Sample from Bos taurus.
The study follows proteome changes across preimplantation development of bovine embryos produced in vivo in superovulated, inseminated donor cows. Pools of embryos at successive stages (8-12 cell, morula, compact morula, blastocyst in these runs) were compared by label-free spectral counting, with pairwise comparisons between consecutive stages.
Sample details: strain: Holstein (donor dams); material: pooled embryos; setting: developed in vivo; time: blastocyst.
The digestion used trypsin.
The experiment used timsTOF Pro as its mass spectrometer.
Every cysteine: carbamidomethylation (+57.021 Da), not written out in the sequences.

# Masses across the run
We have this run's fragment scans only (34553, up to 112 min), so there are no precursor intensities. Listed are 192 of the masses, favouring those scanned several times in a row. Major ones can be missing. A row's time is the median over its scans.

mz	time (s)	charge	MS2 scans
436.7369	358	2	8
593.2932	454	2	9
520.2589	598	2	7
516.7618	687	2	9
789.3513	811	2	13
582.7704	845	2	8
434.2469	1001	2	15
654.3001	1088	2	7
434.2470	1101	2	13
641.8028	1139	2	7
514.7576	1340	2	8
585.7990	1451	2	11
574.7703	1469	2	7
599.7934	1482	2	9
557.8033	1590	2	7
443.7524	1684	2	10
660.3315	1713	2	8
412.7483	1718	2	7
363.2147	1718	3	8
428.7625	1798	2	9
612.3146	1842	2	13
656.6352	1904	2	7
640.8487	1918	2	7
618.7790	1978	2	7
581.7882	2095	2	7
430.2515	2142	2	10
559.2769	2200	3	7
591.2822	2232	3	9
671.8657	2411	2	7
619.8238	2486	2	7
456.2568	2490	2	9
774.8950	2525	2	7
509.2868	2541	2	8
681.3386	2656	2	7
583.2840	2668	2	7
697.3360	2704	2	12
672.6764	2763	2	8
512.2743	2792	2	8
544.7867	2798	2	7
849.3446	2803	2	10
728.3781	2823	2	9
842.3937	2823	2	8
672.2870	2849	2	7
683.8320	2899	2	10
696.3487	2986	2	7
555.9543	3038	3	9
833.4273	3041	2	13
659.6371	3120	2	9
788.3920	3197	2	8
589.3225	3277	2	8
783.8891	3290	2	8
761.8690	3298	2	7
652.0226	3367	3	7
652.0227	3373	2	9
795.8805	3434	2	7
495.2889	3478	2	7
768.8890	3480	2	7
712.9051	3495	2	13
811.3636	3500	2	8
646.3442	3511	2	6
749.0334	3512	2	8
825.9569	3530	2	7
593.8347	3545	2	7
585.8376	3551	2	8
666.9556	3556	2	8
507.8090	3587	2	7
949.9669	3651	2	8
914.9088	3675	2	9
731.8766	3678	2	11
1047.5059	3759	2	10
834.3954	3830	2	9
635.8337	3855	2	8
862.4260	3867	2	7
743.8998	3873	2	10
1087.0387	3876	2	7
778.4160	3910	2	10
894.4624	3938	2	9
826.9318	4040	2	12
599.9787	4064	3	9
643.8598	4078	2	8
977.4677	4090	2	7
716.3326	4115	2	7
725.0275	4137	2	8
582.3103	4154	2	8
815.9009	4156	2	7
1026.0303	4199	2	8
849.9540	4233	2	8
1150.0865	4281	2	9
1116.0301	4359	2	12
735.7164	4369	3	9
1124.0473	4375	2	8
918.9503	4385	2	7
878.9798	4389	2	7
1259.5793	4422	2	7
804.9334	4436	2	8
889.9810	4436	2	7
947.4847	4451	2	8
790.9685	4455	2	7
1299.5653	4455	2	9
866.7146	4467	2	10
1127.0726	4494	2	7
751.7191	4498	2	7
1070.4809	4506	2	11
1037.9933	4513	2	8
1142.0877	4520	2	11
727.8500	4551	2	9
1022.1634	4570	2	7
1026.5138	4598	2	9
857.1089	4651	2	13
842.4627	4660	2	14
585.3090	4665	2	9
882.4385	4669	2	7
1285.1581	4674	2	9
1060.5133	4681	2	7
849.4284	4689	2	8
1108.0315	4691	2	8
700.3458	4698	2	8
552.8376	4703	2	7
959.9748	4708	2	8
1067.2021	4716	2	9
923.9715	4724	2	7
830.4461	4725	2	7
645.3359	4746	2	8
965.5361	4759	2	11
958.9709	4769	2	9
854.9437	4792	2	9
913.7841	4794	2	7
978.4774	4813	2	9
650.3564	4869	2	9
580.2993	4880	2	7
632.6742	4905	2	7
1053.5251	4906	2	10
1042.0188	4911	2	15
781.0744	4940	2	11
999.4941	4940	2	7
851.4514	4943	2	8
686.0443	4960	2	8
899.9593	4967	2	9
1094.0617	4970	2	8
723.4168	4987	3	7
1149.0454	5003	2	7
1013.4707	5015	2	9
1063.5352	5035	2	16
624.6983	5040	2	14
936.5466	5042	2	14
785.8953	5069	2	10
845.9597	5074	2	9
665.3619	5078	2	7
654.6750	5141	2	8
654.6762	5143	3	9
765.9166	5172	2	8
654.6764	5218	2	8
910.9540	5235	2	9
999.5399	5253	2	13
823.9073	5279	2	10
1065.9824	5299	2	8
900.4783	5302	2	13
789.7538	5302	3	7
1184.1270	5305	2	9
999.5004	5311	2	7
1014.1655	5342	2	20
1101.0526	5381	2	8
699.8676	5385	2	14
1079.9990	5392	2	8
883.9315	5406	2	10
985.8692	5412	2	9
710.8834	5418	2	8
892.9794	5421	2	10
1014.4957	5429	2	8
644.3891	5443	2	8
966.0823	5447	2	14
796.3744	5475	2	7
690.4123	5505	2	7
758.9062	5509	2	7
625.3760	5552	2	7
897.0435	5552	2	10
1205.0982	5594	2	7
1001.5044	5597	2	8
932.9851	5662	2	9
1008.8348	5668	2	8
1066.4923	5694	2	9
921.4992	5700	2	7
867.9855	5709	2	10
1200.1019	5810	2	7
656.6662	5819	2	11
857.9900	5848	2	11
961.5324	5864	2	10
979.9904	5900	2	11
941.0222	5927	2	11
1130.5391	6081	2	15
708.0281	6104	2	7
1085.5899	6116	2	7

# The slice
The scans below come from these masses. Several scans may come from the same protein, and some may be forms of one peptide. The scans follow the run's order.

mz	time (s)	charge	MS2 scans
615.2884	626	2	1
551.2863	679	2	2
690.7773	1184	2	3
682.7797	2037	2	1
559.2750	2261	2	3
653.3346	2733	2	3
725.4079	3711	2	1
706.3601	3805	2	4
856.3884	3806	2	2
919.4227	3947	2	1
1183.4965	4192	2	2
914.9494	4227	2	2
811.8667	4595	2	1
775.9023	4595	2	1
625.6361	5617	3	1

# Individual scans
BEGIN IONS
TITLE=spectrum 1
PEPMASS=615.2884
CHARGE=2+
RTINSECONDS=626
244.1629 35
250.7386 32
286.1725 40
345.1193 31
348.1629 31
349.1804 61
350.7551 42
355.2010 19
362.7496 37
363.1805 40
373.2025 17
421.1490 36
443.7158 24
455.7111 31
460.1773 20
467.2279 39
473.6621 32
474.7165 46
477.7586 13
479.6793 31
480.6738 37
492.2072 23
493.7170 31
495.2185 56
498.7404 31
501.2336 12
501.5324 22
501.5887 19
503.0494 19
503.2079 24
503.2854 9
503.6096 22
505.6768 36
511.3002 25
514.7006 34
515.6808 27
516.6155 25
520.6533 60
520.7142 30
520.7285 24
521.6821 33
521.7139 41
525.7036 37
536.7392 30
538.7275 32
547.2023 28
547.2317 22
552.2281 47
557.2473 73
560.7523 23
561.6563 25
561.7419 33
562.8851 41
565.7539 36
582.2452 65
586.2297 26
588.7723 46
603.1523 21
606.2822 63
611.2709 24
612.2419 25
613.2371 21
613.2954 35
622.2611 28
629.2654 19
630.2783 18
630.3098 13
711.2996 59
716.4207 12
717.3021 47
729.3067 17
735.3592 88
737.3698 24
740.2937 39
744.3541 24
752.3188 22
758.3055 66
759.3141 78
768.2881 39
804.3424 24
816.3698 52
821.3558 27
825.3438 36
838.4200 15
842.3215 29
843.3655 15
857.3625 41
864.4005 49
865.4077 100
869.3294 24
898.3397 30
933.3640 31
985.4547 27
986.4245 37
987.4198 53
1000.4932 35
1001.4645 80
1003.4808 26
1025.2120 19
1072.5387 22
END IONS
Proposed peptide: VEHESFQEPK - confident, 99%
Protein: Nectin cell adhesion molecule 2 (NECTIN2, A0A3Q1MRJ9)
Marked peaks: 244.1629 = y2 | 373.2025 = y3 | 735.3592 = y6 | 864.4005 = y7 | 1001.4645 = y8 | 501.2336 = y8^2 | 565.7539 = y9^2 | 495.2185 = b4 | 582.2452 = b5 | 729.3067 = b6 | 857.3625 = b7 | 986.4245 = b8 | 493.7170 = b8^2 | 355.2010 = y3-H2O | 630.3098 = y5-H2O | 557.2473 = y9-NH3^2 | 348.1629 = b3-H2O | 711.2996 = b6-H2O | 606.2822 = precursor-H2O^2 | 492.2072 = internal ESFQ

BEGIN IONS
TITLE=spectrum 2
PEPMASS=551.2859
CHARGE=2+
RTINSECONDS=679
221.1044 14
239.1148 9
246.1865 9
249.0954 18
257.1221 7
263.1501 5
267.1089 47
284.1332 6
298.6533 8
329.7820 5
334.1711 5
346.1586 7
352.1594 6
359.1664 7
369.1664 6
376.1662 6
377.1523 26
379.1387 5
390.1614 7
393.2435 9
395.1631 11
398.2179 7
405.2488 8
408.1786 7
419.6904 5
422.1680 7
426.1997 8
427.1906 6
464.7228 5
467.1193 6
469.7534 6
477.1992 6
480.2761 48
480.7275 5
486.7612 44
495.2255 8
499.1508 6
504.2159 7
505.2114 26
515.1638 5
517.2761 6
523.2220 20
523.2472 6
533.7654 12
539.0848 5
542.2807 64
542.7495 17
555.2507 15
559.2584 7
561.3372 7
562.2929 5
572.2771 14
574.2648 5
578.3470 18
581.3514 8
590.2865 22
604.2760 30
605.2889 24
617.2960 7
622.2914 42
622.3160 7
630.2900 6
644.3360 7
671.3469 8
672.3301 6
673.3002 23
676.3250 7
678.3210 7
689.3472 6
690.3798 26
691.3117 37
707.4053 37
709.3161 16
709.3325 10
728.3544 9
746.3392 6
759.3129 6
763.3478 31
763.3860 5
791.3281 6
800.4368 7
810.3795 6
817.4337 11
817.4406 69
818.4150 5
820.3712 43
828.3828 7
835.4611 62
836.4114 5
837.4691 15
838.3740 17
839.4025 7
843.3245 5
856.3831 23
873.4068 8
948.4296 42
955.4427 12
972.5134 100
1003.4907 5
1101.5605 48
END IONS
Proposed peptide: EHQQVSFVK - confident, 99%
Protein: Glutaredoxin-3 (GLRX3, Q58DA7)
Marked peaks: 393.2435 = y3 | 480.2761 = y4 | 707.4053 = y6 | 835.4611 = y7 | 972.5134 = y8 | 486.7612 = y8^2 | 267.1089 = b2 | 395.1631 = b3 | 523.2220 = b4 | 622.2914 = b5 | 709.3325 = b6 | 856.3831 = b7 | 955.4427 = b8 | 561.3372 = y5-H2O | 690.3798 = y6-NH3 | 817.4406 = y7-H2O | 249.0954 = b2-H2O | 377.1523 = b3-H2O | 505.2114 = b4-H2O | 604.2760 = b5-H2O | 691.3117 = b6-H2O | 346.1586 = b6-H2O^2 | 838.3740 = b7-H2O | 419.6904 = b7-H2O^2 | 239.1148 = a2 | 495.2255 = a4 | 542.2807 = precursor-H2O^2 | 1101.5605 = precursor | 257.1221 = internal QQ | 334.1711 = internal VSF

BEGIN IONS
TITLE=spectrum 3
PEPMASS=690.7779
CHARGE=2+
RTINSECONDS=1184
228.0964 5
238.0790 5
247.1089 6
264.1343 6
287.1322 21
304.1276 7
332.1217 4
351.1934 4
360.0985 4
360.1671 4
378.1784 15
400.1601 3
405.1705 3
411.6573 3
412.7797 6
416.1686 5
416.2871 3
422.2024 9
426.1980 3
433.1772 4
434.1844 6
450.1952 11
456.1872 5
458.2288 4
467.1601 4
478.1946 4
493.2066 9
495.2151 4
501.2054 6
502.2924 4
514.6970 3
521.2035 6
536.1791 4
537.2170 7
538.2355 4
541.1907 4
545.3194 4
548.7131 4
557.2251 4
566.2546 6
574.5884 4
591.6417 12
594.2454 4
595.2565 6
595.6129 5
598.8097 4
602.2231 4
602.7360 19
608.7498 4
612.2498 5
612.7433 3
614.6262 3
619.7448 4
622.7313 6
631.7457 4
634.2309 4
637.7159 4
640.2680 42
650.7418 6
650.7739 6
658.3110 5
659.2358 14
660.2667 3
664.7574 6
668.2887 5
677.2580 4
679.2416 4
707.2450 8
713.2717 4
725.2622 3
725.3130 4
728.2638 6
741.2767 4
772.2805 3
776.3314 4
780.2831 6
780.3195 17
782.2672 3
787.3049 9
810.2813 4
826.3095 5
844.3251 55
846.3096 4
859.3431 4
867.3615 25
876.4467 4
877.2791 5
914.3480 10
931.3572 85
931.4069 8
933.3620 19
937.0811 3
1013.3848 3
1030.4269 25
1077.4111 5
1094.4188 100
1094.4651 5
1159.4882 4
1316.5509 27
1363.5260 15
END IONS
Proposed peptide: TGQYSGM[Oxidation]FDCAK - confident, 99%
Protein: Mitochondrial adenyl nucleotide antiporter SLC25A24 (SLC25A24, A5PJZ1)
Marked peaks: 378.1784 = y3 | 493.2066 = y4 | 640.2680 = y5 | 787.3049 = y6 | 844.3251 = y7 | 931.3572 = y8 | 1094.4188 = y9 | 287.1322 = b3 | 450.1952 = b4 | 594.2454 = b6 | 741.2767 = b7 | 360.1671 = y3-H2O | 826.3095 = y7-H2O | 867.3615 = y8-CH4SO | 1030.4269 = y9-CH4SO | 602.7360 = y10-H2O^2 | 631.7457 = y11-NH3^2 | 422.2024 = a4 | 566.2546 = a6

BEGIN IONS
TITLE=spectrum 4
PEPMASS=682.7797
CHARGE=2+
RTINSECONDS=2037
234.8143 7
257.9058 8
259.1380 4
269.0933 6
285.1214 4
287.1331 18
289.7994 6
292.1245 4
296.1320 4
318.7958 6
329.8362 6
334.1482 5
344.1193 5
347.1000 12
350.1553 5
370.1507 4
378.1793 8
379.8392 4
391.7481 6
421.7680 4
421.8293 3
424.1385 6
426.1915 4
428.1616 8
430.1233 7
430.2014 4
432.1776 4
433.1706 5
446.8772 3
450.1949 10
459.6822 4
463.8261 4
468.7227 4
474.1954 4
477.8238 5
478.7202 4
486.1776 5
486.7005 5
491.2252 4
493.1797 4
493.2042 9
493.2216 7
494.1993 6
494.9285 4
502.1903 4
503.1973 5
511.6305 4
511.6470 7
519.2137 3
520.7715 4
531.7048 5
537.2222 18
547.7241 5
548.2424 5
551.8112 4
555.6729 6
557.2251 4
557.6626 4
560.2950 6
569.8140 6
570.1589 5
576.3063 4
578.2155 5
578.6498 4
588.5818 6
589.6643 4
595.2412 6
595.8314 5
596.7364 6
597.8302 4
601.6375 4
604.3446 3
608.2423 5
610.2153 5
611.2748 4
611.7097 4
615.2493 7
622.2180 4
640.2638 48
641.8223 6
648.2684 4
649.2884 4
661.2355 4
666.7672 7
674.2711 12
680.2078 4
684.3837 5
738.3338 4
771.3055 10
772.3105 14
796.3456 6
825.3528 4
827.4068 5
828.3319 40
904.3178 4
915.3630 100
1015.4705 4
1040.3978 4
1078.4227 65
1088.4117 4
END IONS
Compared with scan 3, this peptide measures about 16.00 Da lighter. The peaks in common include scan 3's b3, b4, y3, y4 and y5. Moved by the same mass: scan 3's y6 to 771.3055, y7 to 828.3319, y8 to 915.3630, y9 to 1078.4227.
Proposed peptide: TGQYSGMFDCAK - confident, 99%
Protein: Mitochondrial adenyl nucleotide antiporter SLC25A24 (SLC25A24, A5PJZ1)
Marked peaks: 378.1793 = y3 | 493.2042 = y4 | 640.2638 = y5 | 771.3055 = y6 | 828.3319 = y7 | 915.3630 = y8 | 1078.4227 = y9 | 287.1331 = b3 | 450.1949 = b4 | 537.2222 = b5 | 433.1706 = b4-NH3 | 519.2137 = b5-H2O | 259.1380 = a3 | 674.2711 = precursor-NH3^2 | 292.1245 = internal QY | 347.1000 = internal DCA

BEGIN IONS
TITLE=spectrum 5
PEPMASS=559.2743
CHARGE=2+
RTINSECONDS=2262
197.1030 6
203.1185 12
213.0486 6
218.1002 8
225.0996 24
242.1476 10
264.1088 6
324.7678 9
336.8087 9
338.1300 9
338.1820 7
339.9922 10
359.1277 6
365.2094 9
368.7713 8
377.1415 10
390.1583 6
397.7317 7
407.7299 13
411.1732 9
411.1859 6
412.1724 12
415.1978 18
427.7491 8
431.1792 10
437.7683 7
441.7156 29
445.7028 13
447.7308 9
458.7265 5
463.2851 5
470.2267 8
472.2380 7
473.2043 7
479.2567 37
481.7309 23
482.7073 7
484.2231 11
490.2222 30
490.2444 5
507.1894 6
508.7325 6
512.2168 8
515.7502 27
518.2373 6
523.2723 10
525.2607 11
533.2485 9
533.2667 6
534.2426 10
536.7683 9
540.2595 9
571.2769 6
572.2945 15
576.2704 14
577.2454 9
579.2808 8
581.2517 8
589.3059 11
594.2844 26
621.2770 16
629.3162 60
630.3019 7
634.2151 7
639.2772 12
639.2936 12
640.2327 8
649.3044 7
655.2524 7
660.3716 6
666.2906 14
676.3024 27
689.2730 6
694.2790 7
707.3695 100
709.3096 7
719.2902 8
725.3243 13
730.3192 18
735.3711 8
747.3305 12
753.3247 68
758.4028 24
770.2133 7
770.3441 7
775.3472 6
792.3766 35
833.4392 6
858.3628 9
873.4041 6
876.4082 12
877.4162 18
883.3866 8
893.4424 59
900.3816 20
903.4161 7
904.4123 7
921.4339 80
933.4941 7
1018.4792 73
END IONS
Proposed peptide: SHWLDNFAK - confident, 99%
Protein: Mitochondrial adenyl nucleotide antiporter SLC25A24 (SLC25A24, A5PJZ1)
Marked peaks: 365.2094 = y3 | 479.2567 = y4 | 594.2844 = y5 | 707.3695 = y6 | 893.4424 = y7 | 515.7502 = y8^2 | 225.0996 = b2 | 411.1732 = b3 | 639.2936 = b5 | 753.3247 = b6 | 900.3816 = b7 | 576.2704 = y5-H2O | 876.4082 = y7-NH3 | 621.2770 = b5-H2O | 197.1030 = a2 | 377.1415 = internal DNF | 490.2222 = internal LDNF

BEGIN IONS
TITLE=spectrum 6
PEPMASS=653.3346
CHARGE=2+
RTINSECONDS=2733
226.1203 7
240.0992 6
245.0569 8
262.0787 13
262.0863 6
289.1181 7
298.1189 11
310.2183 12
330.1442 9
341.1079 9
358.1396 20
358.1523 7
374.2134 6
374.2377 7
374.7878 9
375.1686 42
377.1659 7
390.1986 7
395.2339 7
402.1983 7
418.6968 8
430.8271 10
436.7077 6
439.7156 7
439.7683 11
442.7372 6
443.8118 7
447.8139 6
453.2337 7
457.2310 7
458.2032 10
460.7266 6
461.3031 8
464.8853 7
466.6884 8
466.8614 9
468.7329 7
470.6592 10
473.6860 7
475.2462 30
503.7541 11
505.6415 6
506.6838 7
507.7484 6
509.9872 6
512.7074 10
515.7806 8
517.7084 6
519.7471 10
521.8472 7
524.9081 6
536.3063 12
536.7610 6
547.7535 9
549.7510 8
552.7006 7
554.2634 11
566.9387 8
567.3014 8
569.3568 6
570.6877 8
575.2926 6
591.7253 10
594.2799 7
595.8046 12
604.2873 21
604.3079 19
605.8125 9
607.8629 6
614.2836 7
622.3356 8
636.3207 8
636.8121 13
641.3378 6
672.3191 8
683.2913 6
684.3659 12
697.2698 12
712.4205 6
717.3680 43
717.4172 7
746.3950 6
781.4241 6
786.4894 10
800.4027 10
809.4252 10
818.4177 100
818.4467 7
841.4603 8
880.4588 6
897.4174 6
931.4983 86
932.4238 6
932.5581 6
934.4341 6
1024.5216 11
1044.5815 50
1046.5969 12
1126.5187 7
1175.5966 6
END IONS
Proposed peptide: NM[Oxidation]LLTLEQEAK - confident, 99%
Protein: Large ribosomal subunit protein uL29m (MRPL47, Q08DT6)
Marked peaks: 475.2462 = y4 | 604.2873 = y5 | 717.3680 = y6 | 818.4177 = y7 | 931.4983 = y8 | 1044.5815 = y9 | 262.0863 = b2 | 375.1686 = b3 | 457.2310 = y4-H2O | 800.4027 = y7-H2O | 245.0569 = b2-NH3 | 358.1396 = b3-NH3 | 684.3659 = b6-H2O | 1024.5216 = b9-CH4SO

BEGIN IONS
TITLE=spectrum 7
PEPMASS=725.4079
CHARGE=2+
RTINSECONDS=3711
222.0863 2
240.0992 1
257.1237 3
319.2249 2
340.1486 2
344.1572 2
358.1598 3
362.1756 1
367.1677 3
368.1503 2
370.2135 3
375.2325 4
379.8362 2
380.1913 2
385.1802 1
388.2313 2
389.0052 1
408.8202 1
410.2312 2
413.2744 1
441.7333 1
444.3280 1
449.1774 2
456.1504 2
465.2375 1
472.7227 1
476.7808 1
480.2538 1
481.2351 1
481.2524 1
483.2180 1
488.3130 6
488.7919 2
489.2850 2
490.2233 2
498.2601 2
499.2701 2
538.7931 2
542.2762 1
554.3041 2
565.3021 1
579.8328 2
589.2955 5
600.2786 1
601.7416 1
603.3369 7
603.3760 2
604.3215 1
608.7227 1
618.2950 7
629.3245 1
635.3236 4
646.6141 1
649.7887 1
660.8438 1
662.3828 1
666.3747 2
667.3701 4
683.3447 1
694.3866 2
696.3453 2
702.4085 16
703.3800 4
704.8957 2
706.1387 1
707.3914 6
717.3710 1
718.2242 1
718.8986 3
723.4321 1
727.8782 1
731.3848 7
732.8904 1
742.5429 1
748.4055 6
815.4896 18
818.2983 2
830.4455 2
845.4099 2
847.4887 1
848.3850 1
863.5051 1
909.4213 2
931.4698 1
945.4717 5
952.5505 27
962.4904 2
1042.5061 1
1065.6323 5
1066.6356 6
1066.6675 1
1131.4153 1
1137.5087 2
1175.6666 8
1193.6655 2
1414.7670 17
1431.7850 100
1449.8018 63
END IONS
Proposed peptide: QQQLHIVDLLSR - confident, 99%
Protein: Afadin (AFDN, A0A3Q1M9W3)
Marked peaks: 375.2325 = y3 | 488.3130 = y4 | 603.3369 = y5 | 702.4085 = y6 | 815.4896 = y7 | 952.5505 = y8 | 476.7808 = y8^2 | 1065.6323 = y9 | 257.1237 = b2 | 385.1802 = b3 | 498.2601 = b4 | 635.3236 = b5 | 748.4055 = b6 | 847.4887 = b7 | 962.4904 = b8 | 1175.6666 = y10-H2O | 240.0992 = b2-NH3 | 367.1677 = b3-H2O | 368.1503 = b3-NH3 | 480.2538 = b4-H2O | 481.2351 = b4-NH3 | 618.2950 = b5-NH3 | 731.3848 = b6-NH3 | 830.4455 = b7-NH3 | 945.4717 = b8-NH3 | 1449.8018 = precursor | 1066.6356 = y9 M+1

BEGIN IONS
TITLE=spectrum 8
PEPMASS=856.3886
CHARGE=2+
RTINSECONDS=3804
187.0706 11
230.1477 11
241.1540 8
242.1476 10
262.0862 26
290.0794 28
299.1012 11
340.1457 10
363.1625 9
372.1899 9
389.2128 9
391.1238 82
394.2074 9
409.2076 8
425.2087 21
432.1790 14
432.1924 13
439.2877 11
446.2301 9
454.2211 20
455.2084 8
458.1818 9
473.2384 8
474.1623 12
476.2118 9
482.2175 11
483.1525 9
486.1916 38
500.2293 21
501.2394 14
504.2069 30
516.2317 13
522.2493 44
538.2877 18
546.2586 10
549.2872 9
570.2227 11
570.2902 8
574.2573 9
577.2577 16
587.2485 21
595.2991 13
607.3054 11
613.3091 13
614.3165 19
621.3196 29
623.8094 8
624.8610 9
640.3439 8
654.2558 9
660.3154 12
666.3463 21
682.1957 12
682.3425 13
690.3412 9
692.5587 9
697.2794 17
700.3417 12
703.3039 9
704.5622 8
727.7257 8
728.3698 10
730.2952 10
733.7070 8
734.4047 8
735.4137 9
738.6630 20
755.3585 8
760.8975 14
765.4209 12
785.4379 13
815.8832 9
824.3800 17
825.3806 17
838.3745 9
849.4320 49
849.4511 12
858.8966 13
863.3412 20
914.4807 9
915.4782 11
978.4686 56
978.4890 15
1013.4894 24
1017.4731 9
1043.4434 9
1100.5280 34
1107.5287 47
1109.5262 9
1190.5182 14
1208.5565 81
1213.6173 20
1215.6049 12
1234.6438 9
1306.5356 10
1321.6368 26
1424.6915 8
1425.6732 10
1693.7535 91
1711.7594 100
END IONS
Proposed peptide: CETLTEEDLVDLM[Oxidation]K - confident, 99%
Protein: Carbonyl reductase (NADPH) (CBR3, Q0VC97)
Marked peaks: 522.2493 = y4 | 621.3196 = y5 | 734.4047 = y6 | 849.4320 = y7 | 978.4890 = y8 | 1107.5287 = y9 | 1208.5565 = y10 | 1321.6368 = y11 | 290.0794 = b2 | 391.1238 = b3 | 504.2069 = b4 | 863.3412 = b7 | 1190.5182 = b10 | 230.1477 = y2-CH4SO | 785.4379 = y7-CH4SO | 914.4807 = y8-CH4SO | 486.1916 = b4-H2O | 587.2485 = b5-H2O | 262.0862 = a2 | 476.2118 = a4 | 824.3800 = precursor-CH4SO^2 | 1711.7594 = precursor
Further peaks fit a co-eluting peptide: ELEGALSTM[Oxidation]VQLYSR (2+), giving 425.2087 = y3 | 500.2293 = b5 | 613.3091 = b6 | 666.3463 = y5 | 700.3417 = b7 | 765.4209 = y6 | 1100.5280 = y9 | 1213.6173 = y10

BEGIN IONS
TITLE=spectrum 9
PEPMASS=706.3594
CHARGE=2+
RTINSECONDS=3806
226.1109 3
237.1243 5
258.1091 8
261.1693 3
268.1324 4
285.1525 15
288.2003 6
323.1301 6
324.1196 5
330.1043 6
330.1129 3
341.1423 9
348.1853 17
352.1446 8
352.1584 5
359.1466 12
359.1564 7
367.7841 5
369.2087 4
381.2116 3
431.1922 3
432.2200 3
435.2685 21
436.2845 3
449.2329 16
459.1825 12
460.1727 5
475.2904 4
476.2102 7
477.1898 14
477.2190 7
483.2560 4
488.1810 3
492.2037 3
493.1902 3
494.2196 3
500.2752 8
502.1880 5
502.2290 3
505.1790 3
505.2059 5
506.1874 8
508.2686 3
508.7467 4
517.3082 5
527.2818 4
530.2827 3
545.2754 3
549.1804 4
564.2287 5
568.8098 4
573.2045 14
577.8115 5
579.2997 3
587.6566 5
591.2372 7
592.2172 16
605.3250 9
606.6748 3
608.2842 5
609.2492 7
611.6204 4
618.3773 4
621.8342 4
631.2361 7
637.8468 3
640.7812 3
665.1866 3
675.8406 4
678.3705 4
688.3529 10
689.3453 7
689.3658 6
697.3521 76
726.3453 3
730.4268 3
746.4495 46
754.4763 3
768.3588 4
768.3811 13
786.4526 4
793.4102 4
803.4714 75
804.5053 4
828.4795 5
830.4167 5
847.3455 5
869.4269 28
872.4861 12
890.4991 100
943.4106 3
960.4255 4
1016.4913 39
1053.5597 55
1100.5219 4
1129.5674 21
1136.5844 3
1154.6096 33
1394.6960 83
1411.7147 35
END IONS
Proposed peptide: QETYSGPTLFLR - confident, 99%
Protein: sn-1-specific diacylglycerol lipase ABHD11 (ABHD11, Q3SZ73)
Marked peaks: 288.2003 = y2 | 435.2685 = y3 | 746.4495 = y6 | 803.4714 = y7 | 890.4991 = y8 | 1053.5597 = y9 | 527.2818 = y9^2 | 1154.6096 = y10 | 577.8115 = y10^2 | 258.1091 = b2 | 359.1564 = b3 | 609.2492 = b5 | 786.4526 = y7-NH3 | 872.4861 = y8-H2O | 1136.5844 = y10-H2O | 568.8098 = y10-H2O^2 | 341.1423 = b3-H2O | 505.1790 = b4-NH3 | 591.2372 = b5-H2O | 592.2172 = b5-NH3 | 847.3455 = b8-NH3 | 960.4255 = b9-NH3 | 697.3521 = precursor-H2O^2 | 1411.7147 = precursor | 352.1446 = internal TYS | 369.2087 = internal GPTL | 475.2904 = internal TLFL

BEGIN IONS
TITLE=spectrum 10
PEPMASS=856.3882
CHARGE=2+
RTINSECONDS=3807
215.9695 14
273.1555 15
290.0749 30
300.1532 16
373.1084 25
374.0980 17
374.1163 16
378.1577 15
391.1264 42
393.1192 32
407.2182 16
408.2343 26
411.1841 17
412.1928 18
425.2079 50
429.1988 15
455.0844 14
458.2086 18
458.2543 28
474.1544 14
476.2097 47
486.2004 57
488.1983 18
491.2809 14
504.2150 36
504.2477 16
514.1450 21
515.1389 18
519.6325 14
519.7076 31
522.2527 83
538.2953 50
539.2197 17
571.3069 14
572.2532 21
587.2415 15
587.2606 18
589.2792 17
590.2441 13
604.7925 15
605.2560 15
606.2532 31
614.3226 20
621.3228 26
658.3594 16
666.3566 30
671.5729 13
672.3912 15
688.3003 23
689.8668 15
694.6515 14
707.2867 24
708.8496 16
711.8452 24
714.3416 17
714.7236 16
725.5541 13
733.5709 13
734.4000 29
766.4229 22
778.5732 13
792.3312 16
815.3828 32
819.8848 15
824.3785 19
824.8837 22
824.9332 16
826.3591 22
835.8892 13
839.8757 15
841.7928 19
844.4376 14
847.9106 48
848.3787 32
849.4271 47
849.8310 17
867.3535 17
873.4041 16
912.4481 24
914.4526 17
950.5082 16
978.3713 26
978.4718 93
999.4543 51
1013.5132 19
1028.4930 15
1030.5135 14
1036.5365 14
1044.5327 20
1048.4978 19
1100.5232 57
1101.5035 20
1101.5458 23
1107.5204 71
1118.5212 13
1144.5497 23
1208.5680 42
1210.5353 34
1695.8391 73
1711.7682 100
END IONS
Same precursor as scan 8 and at about the same time. Shared peaks include that scan's b4, y4, y5, y6, y7, y8, y9 and y10.
Proposed peptide: CETLTEEDLVDLM[Oxidation]K - confident, 99%
Protein: Carbonyl reductase (NADPH) (CBR3, Q0VC97)
Marked peaks: 522.2527 = y4 | 621.3228 = y5 | 734.4000 = y6 | 849.4271 = y7 | 978.4718 = y8 | 1107.5204 = y9 | 1208.5680 = y10 | 604.7925 = y10^2 | 711.8452 = y12^2 | 290.0749 = b2 | 391.1264 = b3 | 504.2150 = b4 | 605.2560 = b5 | 978.3713 = b8 | 458.2543 = y4-CH4SO | 504.2477 = y4-H2O | 373.1084 = b3-H2O | 486.2004 = b4-H2O | 587.2415 = b5-H2O | 1711.7682 = precursor | 374.1163 = internal EED
Further peaks fit a co-eluting peptide: ELEGALSTM[Oxidation]VQLYSR (2+), giving 425.2079 = y3 | 538.2953 = y4 | 666.3566 = y5 | 912.4481 = y7

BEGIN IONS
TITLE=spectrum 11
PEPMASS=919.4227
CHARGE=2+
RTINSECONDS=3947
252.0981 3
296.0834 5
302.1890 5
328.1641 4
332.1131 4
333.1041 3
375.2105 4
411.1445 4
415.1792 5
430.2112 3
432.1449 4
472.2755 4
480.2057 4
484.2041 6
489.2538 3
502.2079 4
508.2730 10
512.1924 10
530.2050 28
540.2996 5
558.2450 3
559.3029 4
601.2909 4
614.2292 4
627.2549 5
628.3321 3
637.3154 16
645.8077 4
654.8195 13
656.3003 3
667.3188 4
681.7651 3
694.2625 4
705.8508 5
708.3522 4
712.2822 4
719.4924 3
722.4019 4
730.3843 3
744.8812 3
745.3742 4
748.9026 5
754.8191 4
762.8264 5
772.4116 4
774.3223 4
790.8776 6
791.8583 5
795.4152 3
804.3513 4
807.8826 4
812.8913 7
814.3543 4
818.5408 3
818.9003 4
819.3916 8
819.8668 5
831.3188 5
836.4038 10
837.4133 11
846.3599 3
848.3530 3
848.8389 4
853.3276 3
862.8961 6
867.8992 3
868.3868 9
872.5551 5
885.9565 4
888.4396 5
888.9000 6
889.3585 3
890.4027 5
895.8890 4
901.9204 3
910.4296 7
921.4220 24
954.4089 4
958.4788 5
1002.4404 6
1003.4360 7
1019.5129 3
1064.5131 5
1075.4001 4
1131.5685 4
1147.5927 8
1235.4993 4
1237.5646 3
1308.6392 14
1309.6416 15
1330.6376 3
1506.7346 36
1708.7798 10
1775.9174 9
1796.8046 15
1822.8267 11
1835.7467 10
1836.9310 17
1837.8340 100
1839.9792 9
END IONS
Proposed peptide: TDDPTPFDIQAEM[Oxidation]TLK - confident, 99%
Protein: Carbonyl reductase (NADPH) (CBR3, Q0VC97)
Marked peaks: 508.2730 = y4 | 637.3154 = y5 | 708.3522 = y6 | 836.4038 = y7 | 1064.5131 = y9 | 1308.6392 = y11 | 654.8195 = y11^2 | 1506.7346 = y13 | 530.2050 = b5 | 627.2549 = b6 | 774.3223 = b7 | 889.3585 = b8 | 1002.4404 = b9 | 772.4116 = y7-CH4SO | 819.3916 = y7-NH3 | 1147.5927 = y10-CH4SO | 645.8077 = y11-H2O^2 | 411.1445 = b4-H2O | 512.1924 = b5-H2O | 502.2079 = a5 | 910.4296 = precursor-H2O^2 | 1837.8340 = precursor | 601.2909 = internal PFDIQ | 1003.4360 = b9 M+1 | 1309.6416 = y11 M+1

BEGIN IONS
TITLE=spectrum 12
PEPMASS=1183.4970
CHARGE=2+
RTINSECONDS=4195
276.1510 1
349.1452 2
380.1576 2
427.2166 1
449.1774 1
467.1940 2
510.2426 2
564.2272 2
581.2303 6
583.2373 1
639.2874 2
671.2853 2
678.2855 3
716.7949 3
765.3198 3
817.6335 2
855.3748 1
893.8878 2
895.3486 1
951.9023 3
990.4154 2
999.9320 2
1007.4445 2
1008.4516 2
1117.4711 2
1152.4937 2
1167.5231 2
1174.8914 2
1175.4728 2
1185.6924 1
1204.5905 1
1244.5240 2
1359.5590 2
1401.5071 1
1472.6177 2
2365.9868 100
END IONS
Proposed peptide: MTFSNPSELDELM[Oxidation]SEEAYEK - confident, 99%
Protein: Glycine cleavage system H protein, mitochondrial (GCSH, P20821)
Marked peaks: 276.1510 = y2 | 510.2426 = y4 | 639.2874 = y5 | 855.3748 = y7 | 1244.5240 = y10 | 1359.5590 = y11 | 1472.6177 = y12 | 380.1576 = b3 | 467.1940 = b4 | 581.2303 = b5 | 678.2855 = b6 | 765.3198 = b7 | 1007.4445 = b9 | 671.2853 = y11-H2O^2 | 449.1774 = b4-H2O | 990.4154 = b9-NH3 | 2365.9868 = precursor | 1008.4516 = b9 M+1

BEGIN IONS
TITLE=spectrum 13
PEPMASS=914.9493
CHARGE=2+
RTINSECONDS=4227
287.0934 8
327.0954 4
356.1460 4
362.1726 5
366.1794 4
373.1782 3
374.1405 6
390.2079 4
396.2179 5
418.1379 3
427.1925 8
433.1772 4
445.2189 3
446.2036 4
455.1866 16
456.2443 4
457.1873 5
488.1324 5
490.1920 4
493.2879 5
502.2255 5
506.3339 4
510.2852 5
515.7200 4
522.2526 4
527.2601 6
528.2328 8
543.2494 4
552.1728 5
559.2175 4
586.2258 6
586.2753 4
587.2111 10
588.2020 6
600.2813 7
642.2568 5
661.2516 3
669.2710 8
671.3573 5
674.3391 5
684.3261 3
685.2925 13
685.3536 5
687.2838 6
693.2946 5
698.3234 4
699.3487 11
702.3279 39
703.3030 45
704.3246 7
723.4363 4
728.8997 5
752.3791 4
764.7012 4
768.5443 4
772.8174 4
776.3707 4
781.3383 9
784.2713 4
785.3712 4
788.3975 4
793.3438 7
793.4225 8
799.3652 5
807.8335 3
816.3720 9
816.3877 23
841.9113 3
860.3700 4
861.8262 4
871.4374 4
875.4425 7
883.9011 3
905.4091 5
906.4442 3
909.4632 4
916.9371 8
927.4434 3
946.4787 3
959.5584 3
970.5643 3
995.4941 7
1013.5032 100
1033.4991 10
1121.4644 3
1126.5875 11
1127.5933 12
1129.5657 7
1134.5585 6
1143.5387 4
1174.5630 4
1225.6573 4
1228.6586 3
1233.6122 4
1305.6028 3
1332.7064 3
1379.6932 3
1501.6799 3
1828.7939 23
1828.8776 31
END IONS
Proposed peptide: NGDSVMVLPTIPEEEAK - probable, 90%
Protein: Peroxiredoxin-6 (PRDX6, O77834)
Marked peaks: 702.3279 = y6 | 1013.5032 = y9 | 1126.5875 = y10 | 1225.6573 = y11 | 287.0934 = b3 | 703.3030 = b7 | 816.3877 = b8 | 684.3261 = y6-H2O | 995.4941 = y9-H2O | 455.1866 = b5-H2O | 586.2258 = b6-H2O | 587.2111 = b6-NH3 | 685.2925 = b7-H2O | 799.3652 = b8-NH3 | 906.4442 = precursor-NH3^2 | 1828.8776 = precursor | 1127.5933 = y10 M+1

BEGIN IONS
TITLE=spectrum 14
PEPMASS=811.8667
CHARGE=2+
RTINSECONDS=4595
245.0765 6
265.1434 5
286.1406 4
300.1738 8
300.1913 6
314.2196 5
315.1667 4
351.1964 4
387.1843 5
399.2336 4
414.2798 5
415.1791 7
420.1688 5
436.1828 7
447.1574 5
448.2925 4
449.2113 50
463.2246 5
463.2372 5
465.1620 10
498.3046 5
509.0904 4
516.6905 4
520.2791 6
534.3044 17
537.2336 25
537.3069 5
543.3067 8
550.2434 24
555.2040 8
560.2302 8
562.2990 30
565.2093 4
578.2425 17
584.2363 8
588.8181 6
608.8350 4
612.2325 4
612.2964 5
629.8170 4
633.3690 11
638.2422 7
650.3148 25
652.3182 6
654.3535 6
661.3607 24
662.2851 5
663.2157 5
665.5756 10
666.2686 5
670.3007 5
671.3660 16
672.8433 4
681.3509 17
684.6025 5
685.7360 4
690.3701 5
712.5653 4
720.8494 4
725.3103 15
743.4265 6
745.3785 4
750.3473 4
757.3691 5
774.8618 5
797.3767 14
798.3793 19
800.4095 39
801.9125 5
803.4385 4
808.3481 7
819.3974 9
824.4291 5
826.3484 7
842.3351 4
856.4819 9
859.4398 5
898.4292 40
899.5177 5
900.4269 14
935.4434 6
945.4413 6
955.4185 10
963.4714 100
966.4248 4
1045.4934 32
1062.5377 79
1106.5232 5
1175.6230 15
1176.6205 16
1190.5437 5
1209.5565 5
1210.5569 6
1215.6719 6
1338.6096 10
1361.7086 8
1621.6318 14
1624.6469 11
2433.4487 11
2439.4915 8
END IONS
Proposed peptide: IGDEYFTFITECK - confident, 99%
Protein: T-complex protein 1 subunit gamma (CCT3, Q3T0K2)
Marked peaks: 436.1828 = y3 | 537.2336 = y4 | 650.3148 = y5 | 797.3767 = y6 | 898.4292 = y7 | 1045.4934 = y8 | 286.1406 = b3 | 415.1791 = b4 | 578.2425 = b5 | 725.3103 = b6 | 826.3484 = b7 | 1190.5437 = y9-H2O | 560.2302 = b5-H2O | 808.3481 = b7-H2O | 955.4185 = b8-H2O | 387.1843 = a4 | 465.1620 = internal GDEY | 555.2040 = internal DEYF
Further peaks fit a co-eluting peptide: YVWLVYEQEGPLK (2+), giving 543.3067 = y5 | 562.2990 = b4 | 671.3660 = y6 | 800.4095 = y7 | 824.4291 = b6 | 963.4714 = y8 | 1062.5377 = y9 | 1175.6230 = y10 | 1361.7086 = y11

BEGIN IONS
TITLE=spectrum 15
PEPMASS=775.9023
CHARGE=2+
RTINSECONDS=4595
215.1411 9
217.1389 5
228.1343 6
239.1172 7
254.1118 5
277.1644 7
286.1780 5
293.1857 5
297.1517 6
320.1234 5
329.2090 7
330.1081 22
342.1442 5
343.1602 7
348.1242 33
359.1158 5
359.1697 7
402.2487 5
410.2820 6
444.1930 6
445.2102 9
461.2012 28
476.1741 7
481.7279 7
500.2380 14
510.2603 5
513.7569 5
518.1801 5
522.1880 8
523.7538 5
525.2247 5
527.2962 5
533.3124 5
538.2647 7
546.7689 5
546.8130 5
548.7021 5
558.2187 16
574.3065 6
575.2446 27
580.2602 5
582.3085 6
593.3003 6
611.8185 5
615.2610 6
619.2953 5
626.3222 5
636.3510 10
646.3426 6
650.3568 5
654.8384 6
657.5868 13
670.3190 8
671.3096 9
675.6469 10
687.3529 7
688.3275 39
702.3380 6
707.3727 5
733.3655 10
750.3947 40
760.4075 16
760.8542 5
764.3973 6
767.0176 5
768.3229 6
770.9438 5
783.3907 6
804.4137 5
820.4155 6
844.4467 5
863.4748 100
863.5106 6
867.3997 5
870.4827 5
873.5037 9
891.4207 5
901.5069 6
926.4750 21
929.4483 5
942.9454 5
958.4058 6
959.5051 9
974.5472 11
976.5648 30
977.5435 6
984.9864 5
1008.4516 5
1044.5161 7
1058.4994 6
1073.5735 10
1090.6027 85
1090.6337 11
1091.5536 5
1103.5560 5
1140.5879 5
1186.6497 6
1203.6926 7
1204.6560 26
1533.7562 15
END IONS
Proposed peptide: DTMLNIINSSITTK - probable, 90%
Protein: T-complex protein 1 subunit gamma (CCT3, Q3T0K2)
Marked peaks: 636.3510 = y6 | 750.3947 = y7 | 863.4748 = y8 | 976.5648 = y9 | 1090.6027 = y10 | 1203.6926 = y11 | 348.1242 = b3 | 461.2012 = b4 | 575.2446 = b5 | 688.3275 = b6 | 733.3655 = y7-NH3 | 1073.5735 = y10-NH3 | 1186.6497 = y11-NH3 | 330.1081 = b3-H2O | 558.2187 = b5-NH3 | 670.3190 = b6-H2O | 671.3096 = b6-NH3 | 783.3907 = b7-H2O | 320.1234 = a3 | 228.1343 = internal LN | 359.1697 = internal MLN

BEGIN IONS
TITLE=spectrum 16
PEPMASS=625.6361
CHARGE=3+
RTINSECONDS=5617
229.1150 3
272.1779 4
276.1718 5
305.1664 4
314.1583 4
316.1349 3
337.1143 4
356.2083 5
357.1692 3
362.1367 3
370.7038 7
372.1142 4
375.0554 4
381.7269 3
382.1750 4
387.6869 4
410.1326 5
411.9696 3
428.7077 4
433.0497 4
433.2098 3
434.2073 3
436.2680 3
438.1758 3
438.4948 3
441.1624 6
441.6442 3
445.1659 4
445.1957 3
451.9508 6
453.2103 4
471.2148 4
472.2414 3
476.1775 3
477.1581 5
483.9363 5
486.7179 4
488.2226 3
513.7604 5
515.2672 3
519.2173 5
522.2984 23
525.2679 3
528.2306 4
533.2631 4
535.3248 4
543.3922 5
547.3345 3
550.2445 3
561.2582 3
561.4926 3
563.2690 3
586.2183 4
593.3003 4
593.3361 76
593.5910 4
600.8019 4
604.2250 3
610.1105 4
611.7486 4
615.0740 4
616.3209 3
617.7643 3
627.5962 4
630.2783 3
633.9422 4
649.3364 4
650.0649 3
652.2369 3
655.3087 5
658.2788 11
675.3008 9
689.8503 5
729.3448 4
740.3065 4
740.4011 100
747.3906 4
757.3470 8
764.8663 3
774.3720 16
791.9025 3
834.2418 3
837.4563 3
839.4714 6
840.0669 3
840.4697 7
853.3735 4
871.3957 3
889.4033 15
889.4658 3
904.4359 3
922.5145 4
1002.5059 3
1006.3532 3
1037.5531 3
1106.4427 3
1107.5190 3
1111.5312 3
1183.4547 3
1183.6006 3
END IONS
Proposed peptide: FGVEQNVDM[Oxidation]VFASFIR - confident, 99%
Protein: Pyruvate kinase (PKM, A0AAA9RXQ2)
Marked peaks: 522.2984 = y4 | 593.3361 = y5 | 740.4011 = y6 | 370.7038 = y6^2 | 839.4714 = y7 | 600.8019 = y10^2 | 433.2098 = b4 | 561.2582 = b5 | 675.3008 = b6 | 774.3720 = b7 | 889.4033 = b8 | 658.2788 = b6-NH3 | 757.3470 = b7-NH3 | 871.3957 = b8-H2O | 276.1718 = a3 | 533.2631 = a5 | 229.1150 = internal VE | 362.1367 = internal VDM[Oxidation] | 453.2103 = internal FASF | 471.2148 = internal VEQN | 476.1775 = internal NVDM[Oxidation]

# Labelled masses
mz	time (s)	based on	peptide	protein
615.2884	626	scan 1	VEHESFQEPK	NECTIN2
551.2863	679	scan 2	EHQQVSFVK	GLRX3
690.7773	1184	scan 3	TGQYSGM[Oxidation]FDCAK	SLC25A24
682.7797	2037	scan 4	TGQYSGMFDCAK	SLC25A24
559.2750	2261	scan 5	SHWLDNFAK	SLC25A24
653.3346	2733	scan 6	NM[Oxidation]LLTLEQEAK	MRPL47
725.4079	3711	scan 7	QQQLHIVDLLSR	AFDN
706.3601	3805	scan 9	QETYSGPTLFLR	ABHD11
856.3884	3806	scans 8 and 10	CETLTEEDLVDLM[Oxidation]K	CBR3
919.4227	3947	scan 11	TDDPTPFDIQAEM[Oxidation]TLK	CBR3
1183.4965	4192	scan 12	MTFSNPSELDELM[Oxidation]SEEAYEK	GCSH
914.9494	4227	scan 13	NGDSVMVLPTIPEEEAK	PRDX6
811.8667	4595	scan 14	IGDEYFTFITECK	CCT3
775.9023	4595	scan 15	DTMLNIINSSITTK	CCT3
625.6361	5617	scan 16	FGVEQNVDM[Oxidation]VFASFIR	PKM

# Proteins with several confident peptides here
- Scans 3, 4 and 5: 2 peptides of Mitochondrial adenyl nucleotide antiporter SLC25A24 (SLC25A24, A5PJZ1). These scans cover residues 321-332 and 370-378 of its 477 residues.
- Scans 8, 10 and 11: 2 peptides of Carbonyl reductase (NADPH) (CBR3, Q0VC97). These scans cover residues 97-112 and 160-173 of its 277 residues.
- Scans 14 and 15: 2 peptides of T-complex protein 1 subunit gamma (CCT3, Q3T0K2). These scans cover residues 150-163 and 355-367 of its 545 residues.